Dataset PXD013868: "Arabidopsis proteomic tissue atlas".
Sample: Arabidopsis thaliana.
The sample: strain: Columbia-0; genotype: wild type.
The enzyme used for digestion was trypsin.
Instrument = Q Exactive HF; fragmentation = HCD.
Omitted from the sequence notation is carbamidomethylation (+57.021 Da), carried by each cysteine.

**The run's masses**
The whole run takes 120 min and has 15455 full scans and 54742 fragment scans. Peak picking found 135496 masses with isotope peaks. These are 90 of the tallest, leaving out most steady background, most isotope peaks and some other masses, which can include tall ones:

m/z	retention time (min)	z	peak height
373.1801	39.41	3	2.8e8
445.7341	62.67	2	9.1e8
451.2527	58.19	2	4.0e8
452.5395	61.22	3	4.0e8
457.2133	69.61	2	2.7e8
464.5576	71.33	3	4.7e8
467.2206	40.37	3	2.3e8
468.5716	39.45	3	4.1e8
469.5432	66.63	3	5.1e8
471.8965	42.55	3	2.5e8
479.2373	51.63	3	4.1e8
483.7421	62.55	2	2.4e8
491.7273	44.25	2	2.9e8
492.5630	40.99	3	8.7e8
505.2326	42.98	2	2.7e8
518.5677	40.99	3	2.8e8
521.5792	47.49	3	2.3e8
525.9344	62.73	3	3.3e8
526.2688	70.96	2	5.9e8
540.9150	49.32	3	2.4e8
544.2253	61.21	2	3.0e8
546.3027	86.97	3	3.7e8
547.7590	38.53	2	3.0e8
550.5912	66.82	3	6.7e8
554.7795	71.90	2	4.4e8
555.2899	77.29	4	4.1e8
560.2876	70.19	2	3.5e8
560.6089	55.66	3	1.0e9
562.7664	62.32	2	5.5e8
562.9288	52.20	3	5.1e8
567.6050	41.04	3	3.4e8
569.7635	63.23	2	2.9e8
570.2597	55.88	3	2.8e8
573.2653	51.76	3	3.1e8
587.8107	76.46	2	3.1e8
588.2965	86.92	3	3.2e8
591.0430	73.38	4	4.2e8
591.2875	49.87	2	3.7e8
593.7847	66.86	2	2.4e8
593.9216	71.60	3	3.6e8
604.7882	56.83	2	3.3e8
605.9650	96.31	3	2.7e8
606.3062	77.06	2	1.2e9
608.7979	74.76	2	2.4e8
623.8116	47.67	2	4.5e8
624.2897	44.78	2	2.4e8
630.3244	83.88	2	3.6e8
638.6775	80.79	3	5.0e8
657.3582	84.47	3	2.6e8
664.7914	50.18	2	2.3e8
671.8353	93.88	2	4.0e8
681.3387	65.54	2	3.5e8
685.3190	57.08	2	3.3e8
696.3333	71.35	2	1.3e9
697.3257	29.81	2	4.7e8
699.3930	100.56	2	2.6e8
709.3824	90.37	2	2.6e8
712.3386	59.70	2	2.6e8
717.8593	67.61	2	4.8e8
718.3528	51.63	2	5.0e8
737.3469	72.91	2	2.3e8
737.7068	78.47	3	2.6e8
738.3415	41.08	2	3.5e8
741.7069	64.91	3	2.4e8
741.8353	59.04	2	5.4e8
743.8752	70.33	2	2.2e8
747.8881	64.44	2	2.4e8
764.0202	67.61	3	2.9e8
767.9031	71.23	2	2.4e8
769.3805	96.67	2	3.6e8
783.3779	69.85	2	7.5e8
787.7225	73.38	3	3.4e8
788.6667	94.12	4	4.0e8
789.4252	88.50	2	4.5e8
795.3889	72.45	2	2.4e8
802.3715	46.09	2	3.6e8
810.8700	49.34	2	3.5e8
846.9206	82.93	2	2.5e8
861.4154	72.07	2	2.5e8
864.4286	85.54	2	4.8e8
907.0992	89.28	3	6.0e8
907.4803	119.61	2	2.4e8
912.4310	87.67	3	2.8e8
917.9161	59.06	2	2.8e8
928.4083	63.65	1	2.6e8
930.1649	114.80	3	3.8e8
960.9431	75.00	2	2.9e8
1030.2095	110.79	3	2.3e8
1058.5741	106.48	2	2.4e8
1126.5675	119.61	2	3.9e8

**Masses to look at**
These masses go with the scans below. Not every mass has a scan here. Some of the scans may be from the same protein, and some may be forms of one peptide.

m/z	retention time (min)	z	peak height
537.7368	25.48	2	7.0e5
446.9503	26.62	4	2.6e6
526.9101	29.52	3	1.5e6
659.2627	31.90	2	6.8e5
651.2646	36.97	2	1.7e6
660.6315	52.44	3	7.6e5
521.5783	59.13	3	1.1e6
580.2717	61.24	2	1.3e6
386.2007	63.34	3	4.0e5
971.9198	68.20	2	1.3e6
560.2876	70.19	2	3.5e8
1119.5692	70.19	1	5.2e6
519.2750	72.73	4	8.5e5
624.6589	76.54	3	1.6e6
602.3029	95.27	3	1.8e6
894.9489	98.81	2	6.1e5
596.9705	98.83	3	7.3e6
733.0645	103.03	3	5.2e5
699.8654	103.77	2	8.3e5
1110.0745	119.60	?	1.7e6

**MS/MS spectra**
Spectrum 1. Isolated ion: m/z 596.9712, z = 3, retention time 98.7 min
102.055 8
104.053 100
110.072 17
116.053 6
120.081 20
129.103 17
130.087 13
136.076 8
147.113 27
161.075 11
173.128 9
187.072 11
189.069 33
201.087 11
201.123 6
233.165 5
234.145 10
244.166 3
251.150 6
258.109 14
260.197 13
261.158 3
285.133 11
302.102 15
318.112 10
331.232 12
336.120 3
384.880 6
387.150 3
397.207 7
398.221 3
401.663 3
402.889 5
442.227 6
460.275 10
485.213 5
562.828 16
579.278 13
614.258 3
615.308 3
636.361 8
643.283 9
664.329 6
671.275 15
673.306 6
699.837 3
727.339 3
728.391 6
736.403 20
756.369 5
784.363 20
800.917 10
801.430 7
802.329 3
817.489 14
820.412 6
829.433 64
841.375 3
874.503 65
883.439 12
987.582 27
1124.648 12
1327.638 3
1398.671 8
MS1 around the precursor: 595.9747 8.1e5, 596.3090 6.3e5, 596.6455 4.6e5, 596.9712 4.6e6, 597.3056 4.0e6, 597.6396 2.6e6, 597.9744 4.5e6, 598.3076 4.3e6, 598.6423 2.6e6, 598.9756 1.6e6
Interpreted peaks: immonium E (102.055) | immonium M (104.053) | immonium H (110.072) | immonium F (120.081) | y1-H2O (129.103) | y1-NH3 (130.087) | y1 (147.113) | a2 (161.075) | int GE (187.072) | b2 (189.069) | int EA (201.087) | int FI-CO (233.165) | int HI (251.150) | int GEA (258.109) | y2 (260.197) | int FI (261.158) | int FH (285.133) | b3 (318.112) | y3 (331.232) | int GEAE (387.150) | int FHI (398.221) | b7++ (401.663) | y4 (460.275) | int AEFH (485.213) | y10++ (562.828) | y11++ (636.361) | y13++ (736.403) | y14++ (800.917) | b7 (802.329) | y7 (817.489) | y15++ (829.433) | y8 (874.503) | y9 (987.582) | y10 (1124.648)
Peptide: MGEAEFHIGPFIEAIK
Conf.: near certain, 99%
Could also be: none

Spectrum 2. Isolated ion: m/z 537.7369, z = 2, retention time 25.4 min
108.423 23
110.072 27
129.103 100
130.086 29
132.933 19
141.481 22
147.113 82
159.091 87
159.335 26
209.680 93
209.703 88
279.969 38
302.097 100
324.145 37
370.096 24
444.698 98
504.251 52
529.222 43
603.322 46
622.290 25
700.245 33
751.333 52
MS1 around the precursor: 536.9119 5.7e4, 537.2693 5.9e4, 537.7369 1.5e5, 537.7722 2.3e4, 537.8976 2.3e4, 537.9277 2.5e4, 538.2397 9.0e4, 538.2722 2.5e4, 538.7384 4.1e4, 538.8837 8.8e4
Interpreted peaks: immonium H (110.072) | y1-H2O (129.103) | y1-NH3 (130.086) | y1 (147.113) | immonium W (159.091) | b2 (324.145) | y7++ (444.698) | precursor-NH3++ (529.222) | y5 (622.290) | b5 (700.245) | y6 (751.333)
Peptide: WHECSVEK
Conf.: near certain, 99%
Could also be: none

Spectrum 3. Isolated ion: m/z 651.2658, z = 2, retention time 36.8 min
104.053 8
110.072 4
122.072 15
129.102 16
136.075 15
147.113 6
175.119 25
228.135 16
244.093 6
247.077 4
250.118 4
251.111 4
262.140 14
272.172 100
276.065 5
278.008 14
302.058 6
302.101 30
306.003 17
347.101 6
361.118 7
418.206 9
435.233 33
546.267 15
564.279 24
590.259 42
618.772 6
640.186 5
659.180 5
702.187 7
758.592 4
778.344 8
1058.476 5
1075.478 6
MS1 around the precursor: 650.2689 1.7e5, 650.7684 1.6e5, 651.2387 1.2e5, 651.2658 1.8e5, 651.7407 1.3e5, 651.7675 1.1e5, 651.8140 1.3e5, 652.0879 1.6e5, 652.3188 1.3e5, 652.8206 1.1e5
Interpreted peaks: immonium M (104.053) | immonium Y (136.075) | y1 (175.119) | b2 (247.077) | y2 (272.172) | b3 (361.118) | y6 (778.344)
Peptide: MDNYNYNDPR
Conf.: near certain, 99%
Could also be: none

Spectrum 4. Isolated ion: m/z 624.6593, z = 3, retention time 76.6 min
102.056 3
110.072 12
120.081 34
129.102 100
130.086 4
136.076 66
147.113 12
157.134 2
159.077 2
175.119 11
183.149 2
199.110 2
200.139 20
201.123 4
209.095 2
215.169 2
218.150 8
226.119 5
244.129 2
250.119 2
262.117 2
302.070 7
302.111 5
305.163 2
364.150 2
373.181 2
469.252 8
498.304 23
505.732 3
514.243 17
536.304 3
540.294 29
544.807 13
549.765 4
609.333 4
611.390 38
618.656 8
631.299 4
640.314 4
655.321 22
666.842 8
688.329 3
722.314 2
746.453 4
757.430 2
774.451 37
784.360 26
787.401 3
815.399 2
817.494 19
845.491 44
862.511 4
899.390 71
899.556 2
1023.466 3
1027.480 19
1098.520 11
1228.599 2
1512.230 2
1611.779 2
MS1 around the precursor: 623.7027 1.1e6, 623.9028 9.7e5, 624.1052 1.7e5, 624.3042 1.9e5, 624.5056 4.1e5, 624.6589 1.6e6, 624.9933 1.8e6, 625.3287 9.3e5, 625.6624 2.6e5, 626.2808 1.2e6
Interpreted peaks: immonium E (102.056) | immonium F (120.081) | immonium Y (136.076) | y1 (175.119) | int AK (200.139) | int KD (244.129) | y2-NH3 (305.163) | y3 (469.252) | b4 (498.304) | y8-NH3++ (505.732) | y8++ (514.243) | b9-NH3++ (536.304) | y4 (540.294) | b9++ (544.807) | y9++ (549.765) | b10++ (609.333) | b5 (611.390) | precursor-H2O+++ (618.656) | y10++ (631.299) | y5 (655.321) | b11++ (666.842) | a6 (746.453) | b6-NH3 (757.430) | b6 (774.451) | y6 (784.360) | a7 (817.494) | b7 (845.491) | y7 (899.390) | y8 (1027.480) | y9 (1098.520)
Peptide: RLVELYAKDEDAFFR
Conf.: near certain, 99%
Could also be: none

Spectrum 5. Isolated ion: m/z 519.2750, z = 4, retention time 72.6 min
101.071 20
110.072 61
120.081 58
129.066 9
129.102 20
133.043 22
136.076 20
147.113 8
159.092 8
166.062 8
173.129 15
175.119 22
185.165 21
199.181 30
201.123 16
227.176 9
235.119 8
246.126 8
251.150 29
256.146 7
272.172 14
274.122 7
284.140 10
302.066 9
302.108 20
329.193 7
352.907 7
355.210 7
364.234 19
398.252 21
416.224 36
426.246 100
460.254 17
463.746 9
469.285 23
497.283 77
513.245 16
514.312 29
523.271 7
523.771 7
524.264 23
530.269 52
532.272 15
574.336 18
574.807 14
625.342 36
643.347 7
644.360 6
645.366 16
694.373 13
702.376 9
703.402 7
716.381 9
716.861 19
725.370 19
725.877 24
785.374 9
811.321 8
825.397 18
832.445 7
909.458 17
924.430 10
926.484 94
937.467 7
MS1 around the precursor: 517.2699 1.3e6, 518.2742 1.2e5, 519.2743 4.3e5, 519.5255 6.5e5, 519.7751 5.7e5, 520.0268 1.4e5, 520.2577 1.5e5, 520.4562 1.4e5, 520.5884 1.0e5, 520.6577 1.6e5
Interpreted peaks: immonium Q (101.071) | immonium H (110.072) | immonium C(cam) (133.043) | immonium W (159.092) | y1 (175.119) | int LL-CO (199.181) | int LL (227.176) | int HP (235.119) | int CL-CO (246.126) | int LH (251.150) | int PW-CO (256.146) | y2 (272.172) | int CL (274.122) | int PW (284.140) | y3 (329.193) | b3 (355.210) | int LLH (364.234) | a4 (398.252) | y4 (416.224) | b4 (426.246) | y8++ (463.746) | a5 (469.285) | b5 (497.283) | y5-NH3 (513.245) | y9-H2O++ (523.271) | y9-NH3++ (523.771) | int CLLH (524.264) | y5 (530.269) | y9++ (532.272) | b10++ (574.807) | b6 (625.342) | y6 (643.347) | y11++ (645.366) | y12-NH3++ (716.861) | y12++ (725.370) | y12++ isotope (725.877) | b7 (785.374) | y8-NH3 (909.458) | y8 (926.484)
Peptide: RPTAAQCLLHPWINSGPR
Conf.: near certain, 99%
Could also be: none

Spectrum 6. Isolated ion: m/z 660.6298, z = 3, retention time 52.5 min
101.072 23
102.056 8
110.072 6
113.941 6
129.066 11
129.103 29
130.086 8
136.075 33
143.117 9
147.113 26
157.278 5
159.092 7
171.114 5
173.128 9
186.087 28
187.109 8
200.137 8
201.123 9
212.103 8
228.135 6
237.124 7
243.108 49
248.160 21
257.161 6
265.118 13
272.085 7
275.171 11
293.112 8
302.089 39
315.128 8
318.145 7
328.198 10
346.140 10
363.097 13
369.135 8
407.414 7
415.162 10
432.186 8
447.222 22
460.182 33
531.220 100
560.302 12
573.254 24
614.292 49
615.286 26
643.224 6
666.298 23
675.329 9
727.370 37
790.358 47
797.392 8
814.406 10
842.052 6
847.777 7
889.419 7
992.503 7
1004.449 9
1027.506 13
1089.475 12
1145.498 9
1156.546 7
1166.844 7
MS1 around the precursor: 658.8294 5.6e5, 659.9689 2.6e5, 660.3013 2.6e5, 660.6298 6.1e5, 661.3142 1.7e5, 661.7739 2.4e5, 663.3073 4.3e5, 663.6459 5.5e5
Interpreted peaks: immonium Q (101.072) | immonium E (102.056) | y1-H2O (129.103) | y1-NH3 (130.086) | y1 (147.113) | y2-H2O (257.161) | y2 (275.171) | int SCD (363.097) | y4 (447.222) | y5 (560.302) | b6 (614.292) | y6 (675.329) | b7 (727.370) | y7 (790.358) | b8-NH3 (797.392) | b8 (814.406) | y8 (889.419) | y9 (1004.449) | b10 (1089.475)
Peptide: RPGSSEISCDVDDIGDQK with an M+2 precursor
Conf.: near certain, 99%
Could also be: none

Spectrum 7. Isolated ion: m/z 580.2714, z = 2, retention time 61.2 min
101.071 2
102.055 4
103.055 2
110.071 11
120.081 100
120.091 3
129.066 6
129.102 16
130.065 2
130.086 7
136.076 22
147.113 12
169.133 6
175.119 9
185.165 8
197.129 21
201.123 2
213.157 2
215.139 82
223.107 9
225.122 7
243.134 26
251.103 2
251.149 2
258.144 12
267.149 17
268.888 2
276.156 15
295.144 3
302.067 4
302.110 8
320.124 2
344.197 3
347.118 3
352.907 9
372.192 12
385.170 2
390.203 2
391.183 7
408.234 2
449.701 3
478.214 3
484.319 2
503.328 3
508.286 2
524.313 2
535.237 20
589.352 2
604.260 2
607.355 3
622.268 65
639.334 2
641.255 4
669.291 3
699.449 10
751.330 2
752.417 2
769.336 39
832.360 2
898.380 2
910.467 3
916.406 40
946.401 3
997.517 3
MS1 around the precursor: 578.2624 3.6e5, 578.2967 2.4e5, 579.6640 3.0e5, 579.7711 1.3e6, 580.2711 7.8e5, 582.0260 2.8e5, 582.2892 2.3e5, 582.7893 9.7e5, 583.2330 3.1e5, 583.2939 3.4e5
Interpreted peaks: a1 (102.055) | immonium F (120.081) | y1-H2O (129.102) | y1-NH3 (130.086) | y1 (147.113) | a2 (215.139) | b2-H2O (225.122) | b2 (243.134) | y2-H2O (258.144) | int FF-CO (267.149) | y2 (276.156) | int FF (295.144) | int SGSD (347.118) | b3-H2O (372.192) | y7++ (385.170) | b3 (390.203) | y3 (391.183) | y8-H2O++ (449.701) | y4 (478.214) | y5 (535.237) | y6-H2O (604.260) | y6 (622.268) | y7-H2O (751.330) | y7 (769.336) | y8 (916.406)
Peptide: EIFFSGSDEK with an M+1 precursor
Conf.: near certain, 99%
Could also be: none

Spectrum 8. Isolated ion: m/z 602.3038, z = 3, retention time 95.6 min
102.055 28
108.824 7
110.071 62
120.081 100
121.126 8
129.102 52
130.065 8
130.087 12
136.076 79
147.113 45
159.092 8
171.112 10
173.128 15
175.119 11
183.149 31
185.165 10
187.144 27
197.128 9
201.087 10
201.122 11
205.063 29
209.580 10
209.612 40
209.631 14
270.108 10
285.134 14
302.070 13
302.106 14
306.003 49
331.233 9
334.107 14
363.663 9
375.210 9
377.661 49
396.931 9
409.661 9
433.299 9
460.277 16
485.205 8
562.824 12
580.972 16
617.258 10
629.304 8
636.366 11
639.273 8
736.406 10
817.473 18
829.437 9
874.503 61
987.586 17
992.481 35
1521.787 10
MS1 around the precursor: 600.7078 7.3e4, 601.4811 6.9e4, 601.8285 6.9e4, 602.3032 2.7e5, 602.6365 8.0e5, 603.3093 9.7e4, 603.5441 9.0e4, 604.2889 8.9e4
Against scan 1, this peptide measures about 16.00 Da heavier. The peaks in common include that scan's y4, y7, y8, y9, y10++, y11++, y13++ and y15++. Shifted by that mass, divided by the ion's charge: scan 1's b2 to 205.063, b3 to 334.107, b7++ to 409.661.
Interpreted peaks: immonium E (102.055) | immonium H (110.071) | immonium F (120.081) | y1-H2O (129.102) | y1-NH3 (130.087) | y1 (147.113) | b2 (205.063) | b3-CH4SO (270.108) | y3 (331.233) | b3 (334.107) | b7++ (409.661) | y4 (460.277) | y10++ (562.824) | precursor-CH4SO+++ (580.972) | b6-CH4SO (617.258) | y11++ (636.366) | y13++ (736.406) | y7 (817.473) | y15++ (829.437) | y8 (874.503) | y9 (987.586)
Peptide: M[Oxidation]GEAEFHIGPFIEAIK
Conf.: near certain, 99%
Could also be: none

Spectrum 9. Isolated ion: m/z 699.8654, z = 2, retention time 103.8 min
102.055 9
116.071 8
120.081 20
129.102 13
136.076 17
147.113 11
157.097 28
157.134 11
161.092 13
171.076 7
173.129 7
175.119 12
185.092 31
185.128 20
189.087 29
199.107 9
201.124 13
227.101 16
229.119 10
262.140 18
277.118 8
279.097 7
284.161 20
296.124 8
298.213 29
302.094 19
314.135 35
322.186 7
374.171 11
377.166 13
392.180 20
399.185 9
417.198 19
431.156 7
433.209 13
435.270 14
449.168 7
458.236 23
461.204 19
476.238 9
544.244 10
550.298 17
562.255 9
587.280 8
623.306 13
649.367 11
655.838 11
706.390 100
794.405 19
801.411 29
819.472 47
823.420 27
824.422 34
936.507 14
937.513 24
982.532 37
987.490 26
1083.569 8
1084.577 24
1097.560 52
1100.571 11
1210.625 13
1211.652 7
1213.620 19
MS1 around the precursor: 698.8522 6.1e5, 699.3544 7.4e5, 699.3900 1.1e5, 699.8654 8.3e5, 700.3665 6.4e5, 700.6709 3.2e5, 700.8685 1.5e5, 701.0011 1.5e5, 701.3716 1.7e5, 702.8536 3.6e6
Interpreted peaks: immonium F (120.081) | immonium Y (136.076) | a2 (161.092) | b2-H2O (171.076) | y1 (175.119) | b2 (189.087) | b3-H2O (284.161) | y2 (322.186) | int IDY (392.180) | b4-H2O (399.185) | b4 (417.198) | y3 (435.270) | y4 (550.298) | b5-H2O (562.255) | y5 (649.367) | y6 (706.390) | y7 (819.472) | y8 (982.532) | y9 (1097.560)
Peptide: STIDYLGVDIFR
Conf.: near certain, 99%
Could also be: none
Probable co-eluting peptide: AILLWTLEPGER, 2+, precursor 699.39. Ions: b2 (185.128) | b3 (298.213) | y4 (458.236) | y5 (587.280) | y7 (801.411) | y8 (987.490) | y9 (1100.571)

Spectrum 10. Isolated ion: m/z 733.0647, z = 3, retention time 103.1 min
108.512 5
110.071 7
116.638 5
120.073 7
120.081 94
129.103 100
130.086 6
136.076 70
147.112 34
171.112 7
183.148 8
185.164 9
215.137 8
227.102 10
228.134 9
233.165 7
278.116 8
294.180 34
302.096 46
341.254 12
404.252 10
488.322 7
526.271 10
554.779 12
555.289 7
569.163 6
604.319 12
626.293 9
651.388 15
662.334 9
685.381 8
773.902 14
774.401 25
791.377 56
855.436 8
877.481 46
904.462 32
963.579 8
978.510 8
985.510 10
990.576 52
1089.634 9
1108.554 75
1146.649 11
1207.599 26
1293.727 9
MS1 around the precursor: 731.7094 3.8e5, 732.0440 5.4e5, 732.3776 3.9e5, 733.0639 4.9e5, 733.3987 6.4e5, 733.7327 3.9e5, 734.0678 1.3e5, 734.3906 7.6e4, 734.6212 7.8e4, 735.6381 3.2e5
Interpreted peaks: immonium F (120.081) | y1-H2O (129.103) | y1-NH3 (130.086) | immonium Y (136.076) | y1 (147.112) | int PE (227.102) | b3 (341.254) | y3 (404.252) | b4 (488.322) | y8++ (526.271) | y9++ (554.779) | y10++ (604.319) | b5 (651.388) | y5 (662.334) | y13++ (773.902) | y13++ isotope (774.401) | y6 (791.377) | y14++ (855.436) | b7 (877.481) | y7 (904.462) | y16++ (978.510) | b8 (990.576) | b9 (1089.634) | y9 (1108.554) | b10 (1146.649) | b11 (1293.727)
Peptide: KLVFYPEIVGFIEEEKEK
Conf.: near certain, 99%
Could also be: none

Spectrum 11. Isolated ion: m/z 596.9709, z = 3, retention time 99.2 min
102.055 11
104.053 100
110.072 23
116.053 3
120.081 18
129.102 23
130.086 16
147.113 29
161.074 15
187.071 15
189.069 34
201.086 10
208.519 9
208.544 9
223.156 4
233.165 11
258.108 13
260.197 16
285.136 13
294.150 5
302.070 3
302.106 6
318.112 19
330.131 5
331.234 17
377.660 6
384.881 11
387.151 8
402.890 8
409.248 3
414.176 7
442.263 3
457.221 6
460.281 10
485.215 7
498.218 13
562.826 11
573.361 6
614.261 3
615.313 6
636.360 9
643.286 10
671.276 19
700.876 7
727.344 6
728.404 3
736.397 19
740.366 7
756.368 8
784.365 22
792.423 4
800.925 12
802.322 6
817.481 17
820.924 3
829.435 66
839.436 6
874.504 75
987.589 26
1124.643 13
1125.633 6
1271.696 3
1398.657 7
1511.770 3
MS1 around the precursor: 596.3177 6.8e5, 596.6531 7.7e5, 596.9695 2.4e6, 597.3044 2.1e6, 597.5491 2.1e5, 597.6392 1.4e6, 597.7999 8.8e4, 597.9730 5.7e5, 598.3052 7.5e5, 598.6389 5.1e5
The same precursor as scan 1. Recurring here: scan 1's y8, y9, y10, y10++, y11++, y13++, y14++ and y15++.
Interpreted peaks: immonium E (102.055) | immonium M (104.053) | immonium H (110.072) | immonium F (120.081) | y1-H2O (129.102) | y1-NH3 (130.086) | y1 (147.113) | a2 (161.074) | int GE (187.071) | b2 (189.069) | int EA (201.086) | int GEA (258.108) | y2 (260.197) | int FH (285.136) | b3 (318.112) | int EAE (330.131) | y3 (331.234) | int GEAE (387.151) | y7++ (409.248) | int EFH (414.176) | y4-H2O (442.263) | y4 (460.281) | int AEFH (485.215) | y10++ (562.826) | y5 (573.361) | y11++ (636.360) | y12++ (700.876) | y13++ (736.397) | y14++ (800.925) | b7 (802.322) | y7 (817.481) | y15-NH3++ (820.924) | y15++ (829.435) | y8 (874.504) | y9 (987.589) | y10 (1124.643)
Peptide: MGEAEFHIGPFIEAIK
Conf.: near certain, 99%
Could also be: none

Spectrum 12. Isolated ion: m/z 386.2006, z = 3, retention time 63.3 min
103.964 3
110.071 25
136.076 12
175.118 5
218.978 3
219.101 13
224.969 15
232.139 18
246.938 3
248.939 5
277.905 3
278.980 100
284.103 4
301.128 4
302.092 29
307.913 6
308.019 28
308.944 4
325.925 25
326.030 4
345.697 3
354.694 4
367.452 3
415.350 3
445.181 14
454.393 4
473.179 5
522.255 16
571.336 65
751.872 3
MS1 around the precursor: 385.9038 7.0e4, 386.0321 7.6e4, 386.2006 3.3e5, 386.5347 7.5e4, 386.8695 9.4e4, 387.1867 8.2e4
Interpreted peaks: immonium H (110.071) | immonium Y (136.076) | y1 (175.118) | y5++ (354.694) | int GDYH (473.179) | y8++ (522.255) | y4 (571.336)
Peptide: LGDYHPWLR
Conf.: likely, 75%
Could also be: anything else [long shot, 25%]

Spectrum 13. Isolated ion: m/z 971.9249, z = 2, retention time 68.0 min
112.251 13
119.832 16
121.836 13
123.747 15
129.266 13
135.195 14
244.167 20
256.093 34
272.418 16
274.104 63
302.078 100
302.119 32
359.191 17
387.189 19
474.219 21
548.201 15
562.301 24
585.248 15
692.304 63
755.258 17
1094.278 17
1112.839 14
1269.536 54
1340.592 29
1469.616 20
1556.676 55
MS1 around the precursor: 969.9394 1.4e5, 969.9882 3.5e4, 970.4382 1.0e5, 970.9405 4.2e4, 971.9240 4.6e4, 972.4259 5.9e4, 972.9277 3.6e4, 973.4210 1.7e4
Interpreted peaks: y2 (244.167) | b3-H2O (256.093) | b3 (274.104) | a4 (359.191) | b4 (387.189) | b5 (474.219) | b6-H2O (585.248) | y6 (692.304) | y11 (1269.536) | y12 (1340.592) | y13 (1469.616) | y14 (1556.676)
Peptide: DTGLSEADSDFISSNCPK
Conf.: very likely, 90%
Could also be: none

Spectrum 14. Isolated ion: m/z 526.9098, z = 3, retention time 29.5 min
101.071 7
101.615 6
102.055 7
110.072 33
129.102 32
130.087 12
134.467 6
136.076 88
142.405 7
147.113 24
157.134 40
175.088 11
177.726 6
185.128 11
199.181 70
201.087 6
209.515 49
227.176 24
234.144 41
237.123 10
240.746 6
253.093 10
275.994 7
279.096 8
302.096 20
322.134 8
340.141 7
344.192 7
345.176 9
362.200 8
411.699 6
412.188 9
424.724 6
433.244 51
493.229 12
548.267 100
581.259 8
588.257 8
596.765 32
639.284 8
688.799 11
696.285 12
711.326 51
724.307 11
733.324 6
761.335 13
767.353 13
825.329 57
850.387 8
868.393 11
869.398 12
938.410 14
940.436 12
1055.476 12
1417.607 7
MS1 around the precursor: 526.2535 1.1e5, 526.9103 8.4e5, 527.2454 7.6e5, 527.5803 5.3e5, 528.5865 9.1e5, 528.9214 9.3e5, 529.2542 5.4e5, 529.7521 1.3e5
Interpreted peaks: immonium Q (101.071) | immonium H (110.072) | y1-H2O (129.102) | y1-NH3 (130.087) | immonium Y (136.076) | y1 (147.113) | a2 (157.134) | b2 (185.128) | y2 (234.144) | int HD (253.093) | int YD (279.096) | int W[Oxidation]H (340.141) | y3-H2O (344.192) | y3-NH3 (345.176) | y3 (362.200) | y4 (433.244) | y5 (548.267) | y11-NH3++ (588.257) | y11++ (596.765) | b5 (639.284) | y12-H2O++ (688.799) | y6 (711.326) | y13-H2O++ (724.307) | y13++ (733.324) | b7 (767.353) | b8-H2O (850.387) | b8 (868.393) | y8 (869.398) | y9 (940.436) | y10 (1055.476)
Peptide: LAW[Oxidation]HDAGTYDAQSK
Conf.: likely, 75%
Could also be: anything else [long shot, 25%]

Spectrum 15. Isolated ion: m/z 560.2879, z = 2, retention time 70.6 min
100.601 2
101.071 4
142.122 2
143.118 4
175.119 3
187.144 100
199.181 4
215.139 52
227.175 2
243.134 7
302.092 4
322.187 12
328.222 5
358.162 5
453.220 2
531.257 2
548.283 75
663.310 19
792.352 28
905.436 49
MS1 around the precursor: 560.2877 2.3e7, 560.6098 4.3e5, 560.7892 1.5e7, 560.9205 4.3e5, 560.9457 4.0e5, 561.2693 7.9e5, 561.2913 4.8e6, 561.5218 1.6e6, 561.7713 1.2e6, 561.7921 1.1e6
Interpreted peaks: y1 (175.119) | a2 (187.144) | int LL-CO (199.181) | b2 (215.139) | int LL (227.175) | int LE (243.134) | y2 (322.187) | b3 (328.222) | int LED (358.162) | y7++ (453.220) | y4-NH3 (531.257) | y4 (548.283) | y5 (663.310) | y6 (792.352) | y7 (905.436)
Peptide: TLLEDPEFR
Conf.: near certain, 99%
Could also be: none

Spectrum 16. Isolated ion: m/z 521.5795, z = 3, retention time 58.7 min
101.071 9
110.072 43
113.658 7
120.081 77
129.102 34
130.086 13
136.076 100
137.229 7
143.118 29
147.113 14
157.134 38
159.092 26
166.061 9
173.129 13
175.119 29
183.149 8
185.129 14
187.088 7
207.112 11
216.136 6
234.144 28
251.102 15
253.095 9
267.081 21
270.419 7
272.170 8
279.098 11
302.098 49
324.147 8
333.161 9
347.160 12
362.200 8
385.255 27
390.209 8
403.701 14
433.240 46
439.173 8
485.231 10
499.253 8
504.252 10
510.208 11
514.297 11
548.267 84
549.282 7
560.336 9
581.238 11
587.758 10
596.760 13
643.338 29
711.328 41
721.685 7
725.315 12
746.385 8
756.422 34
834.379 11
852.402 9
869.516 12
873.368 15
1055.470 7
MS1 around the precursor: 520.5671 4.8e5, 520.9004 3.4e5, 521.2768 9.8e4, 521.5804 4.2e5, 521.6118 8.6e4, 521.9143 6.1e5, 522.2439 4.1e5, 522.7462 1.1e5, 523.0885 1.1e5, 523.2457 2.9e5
Interpreted peaks: immonium Q (101.071) | immonium H (110.072) | y1-H2O (129.102) | y1-NH3 (130.086) | immonium Y (136.076) | y1 (147.113) | a2 (157.134) | immonium W (159.092) | b2 (185.129) | y2-H2O (216.136) | y2 (234.144) | int YD-CO (251.102) | int HD (253.095) | int YD (279.098) | int WH (324.147) | y6-H2O++ (347.160) | y3 (362.200) | y4 (433.240) | int WHD (439.173) | int AWHD (510.208) | y5 (548.267) | y11-H2O++ (587.758) | y11++ (596.760) | y6 (711.328) | y13++ (725.315) | b8-H2O (834.379) | b8 (852.402) | y10 (1055.470)
Peptide: LAWHDAGTYDAQSK
Conf.: near certain, 99%
Could also be: none
Probable co-eluting peptide: MHSSHLLLEEPIR, 3+, precursor 521.28. Ions: y1 (175.119) | y3 (385.255) | y4 (514.297) | y5 (643.338) | y6 (756.422)

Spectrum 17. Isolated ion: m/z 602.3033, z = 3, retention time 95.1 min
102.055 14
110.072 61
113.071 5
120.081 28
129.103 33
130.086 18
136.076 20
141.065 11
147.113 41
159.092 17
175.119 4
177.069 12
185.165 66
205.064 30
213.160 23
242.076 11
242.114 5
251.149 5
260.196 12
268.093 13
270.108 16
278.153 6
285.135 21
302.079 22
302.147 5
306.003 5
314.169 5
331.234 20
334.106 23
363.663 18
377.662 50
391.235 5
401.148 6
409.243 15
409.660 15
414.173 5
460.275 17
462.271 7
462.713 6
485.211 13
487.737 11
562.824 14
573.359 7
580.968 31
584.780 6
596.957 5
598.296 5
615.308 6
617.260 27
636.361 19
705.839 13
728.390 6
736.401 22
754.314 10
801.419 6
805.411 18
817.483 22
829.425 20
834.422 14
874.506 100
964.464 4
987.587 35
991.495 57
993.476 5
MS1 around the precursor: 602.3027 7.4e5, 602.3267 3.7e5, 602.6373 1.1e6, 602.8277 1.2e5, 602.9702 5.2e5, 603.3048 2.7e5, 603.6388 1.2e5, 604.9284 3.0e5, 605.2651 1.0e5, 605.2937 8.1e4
The same precursor as scan 8. Shared peaks include scan 8's y4, y7, y8, y9, y10++, y11++, y13++ and y15++.
Interpreted peaks: immonium E (102.055) | immonium H (110.072) | immonium F (120.081) | y1-H2O (129.103) | y1-NH3 (130.086) | b2-CH4SO (141.065) | y1 (147.113) | a2 (177.069) | b2 (205.064) | int HI (251.149) | y2 (260.196) | b3-CH4SO (270.108) | int FH (285.135) | int GPF (302.147) | int IEA (314.169) | y3 (331.234) | b3 (334.106) | y7++ (409.243) | b7++ (409.660) | y4 (460.275) | int AEFH (485.211) | y10++ (562.824) | y5 (573.359) | precursor-CH4SO+++ (580.968) | b6-CH4SO (617.260) | y11++ (636.361) | y13++ (736.401) | b7-CH4SO (754.314) | y7 (817.483) | y15++ (829.425) | y8 (874.506) | y9 (987.587)
Peptide: M[Oxidation]GEAEFHIGPFIEAIK
Conf.: near certain, 99%
Could also be: none

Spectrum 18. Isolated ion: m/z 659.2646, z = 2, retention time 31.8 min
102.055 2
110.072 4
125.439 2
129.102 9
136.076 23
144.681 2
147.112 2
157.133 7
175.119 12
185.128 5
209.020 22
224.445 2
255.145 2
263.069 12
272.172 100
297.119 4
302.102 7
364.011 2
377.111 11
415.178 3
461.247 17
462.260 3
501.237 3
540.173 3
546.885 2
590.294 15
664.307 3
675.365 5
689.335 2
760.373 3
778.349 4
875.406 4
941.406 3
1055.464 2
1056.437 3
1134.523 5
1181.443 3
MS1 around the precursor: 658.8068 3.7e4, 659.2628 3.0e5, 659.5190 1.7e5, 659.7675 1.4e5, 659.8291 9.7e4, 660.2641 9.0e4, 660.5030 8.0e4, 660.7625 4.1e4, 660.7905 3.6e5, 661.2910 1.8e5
Relative to scan 3, the neutral mass is about 16.00 Da heavier. Shared peaks include that scan's y1, y2 and y6. Moved by the same mass: scan 3's b2 to 263.069, b3 to 377.111.
Interpreted peaks: immonium Y (136.076) | y1 (175.119) | y2-NH3 (255.145) | b2 (263.069) | y2 (272.172) | b3 (377.111) | y4 (501.237) | b4 (540.173) | y5 (664.307) | y6 (778.349) | y7 (941.406) | y8 (1055.464)
Peptide: M[Oxidation]DNYNYNDPR
Conf.: near certain, 99%
Could also be: none

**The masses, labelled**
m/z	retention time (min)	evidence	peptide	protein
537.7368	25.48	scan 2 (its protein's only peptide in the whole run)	WHECSVEK	APK1 (rests on one peptide)
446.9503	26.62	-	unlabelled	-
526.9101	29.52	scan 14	LAW[Oxidation]HDAGTYDAQSK (uncertain)	APX3, if the peptide is right
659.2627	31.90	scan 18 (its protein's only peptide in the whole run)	M[Oxidation]DNYNYNDPR	MYB109 (A0A384L0A4) (rests on one peptide)
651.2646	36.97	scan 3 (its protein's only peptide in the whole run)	MDNYNYNDPR	MYB109 (A0A384L0A4) (rests on one peptide)
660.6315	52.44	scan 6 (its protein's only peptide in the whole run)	RPGSSEISCDVDDIGDQK with an M+2 precursor	IPK (rests on one peptide)
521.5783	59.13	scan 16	LAWHDAGTYDAQSK	APX3
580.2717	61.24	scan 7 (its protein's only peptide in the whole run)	EIFFSGSDEK with an M+1 precursor	RING-type E3 ubiquitin transferase (A0A7G2EA01) (rests on one peptide)
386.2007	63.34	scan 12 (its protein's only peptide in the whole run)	LGDYHPWLR (uncertain)	TET6, if the peptide is right (rests on one peptide)
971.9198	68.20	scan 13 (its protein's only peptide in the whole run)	DTGLSEADSDFISSNCPK	RING-type E3 ubiquitin transferase (A0A7G2EA01) (rests on one peptide)
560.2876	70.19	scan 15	TLLEDPEFR	APX3
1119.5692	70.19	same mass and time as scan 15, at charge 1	TLLEDPEFR	APX3
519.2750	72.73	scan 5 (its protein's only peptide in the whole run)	RPTAAQCLLHPWINSGPR	SRPK4 (rests on one peptide)
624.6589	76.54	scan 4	RLVELYAKDEDAFFR	APX3
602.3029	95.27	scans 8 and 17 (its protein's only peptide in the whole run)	M[Oxidation]GEAEFHIGPFIEAIK	CAR1 (rests on one peptide)
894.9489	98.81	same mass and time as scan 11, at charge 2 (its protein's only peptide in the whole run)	MGEAEFHIGPFIEAIK	CAR1 (rests on one peptide)
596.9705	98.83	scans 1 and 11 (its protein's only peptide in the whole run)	MGEAEFHIGPFIEAIK	CAR1 (rests on one peptide)
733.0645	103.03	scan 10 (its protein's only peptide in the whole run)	KLVFYPEIVGFIEEEKEK	Selenoprotein F (A0A178W3Q1) (rests on one peptide)
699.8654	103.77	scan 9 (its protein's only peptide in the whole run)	STIDYLGVDIFR	FOLB1 (rests on one peptide)
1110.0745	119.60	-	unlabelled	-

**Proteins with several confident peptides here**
- Scans 4, 15 and 16: 3 peptides of L-ascorbate peroxidase 3 (APX3, Q42564). These scans cover residues 37-50 and 207-230 of its 287 residues. Scan 14 may belong here too.
- Scans 7 and 13: 2 peptides of RING-type E3 ubiquitin transferase (AT9943_LOCUS5874, A0A7G2EA01). These scans cover residues 779-796 and 883-892 of its 1264 residues.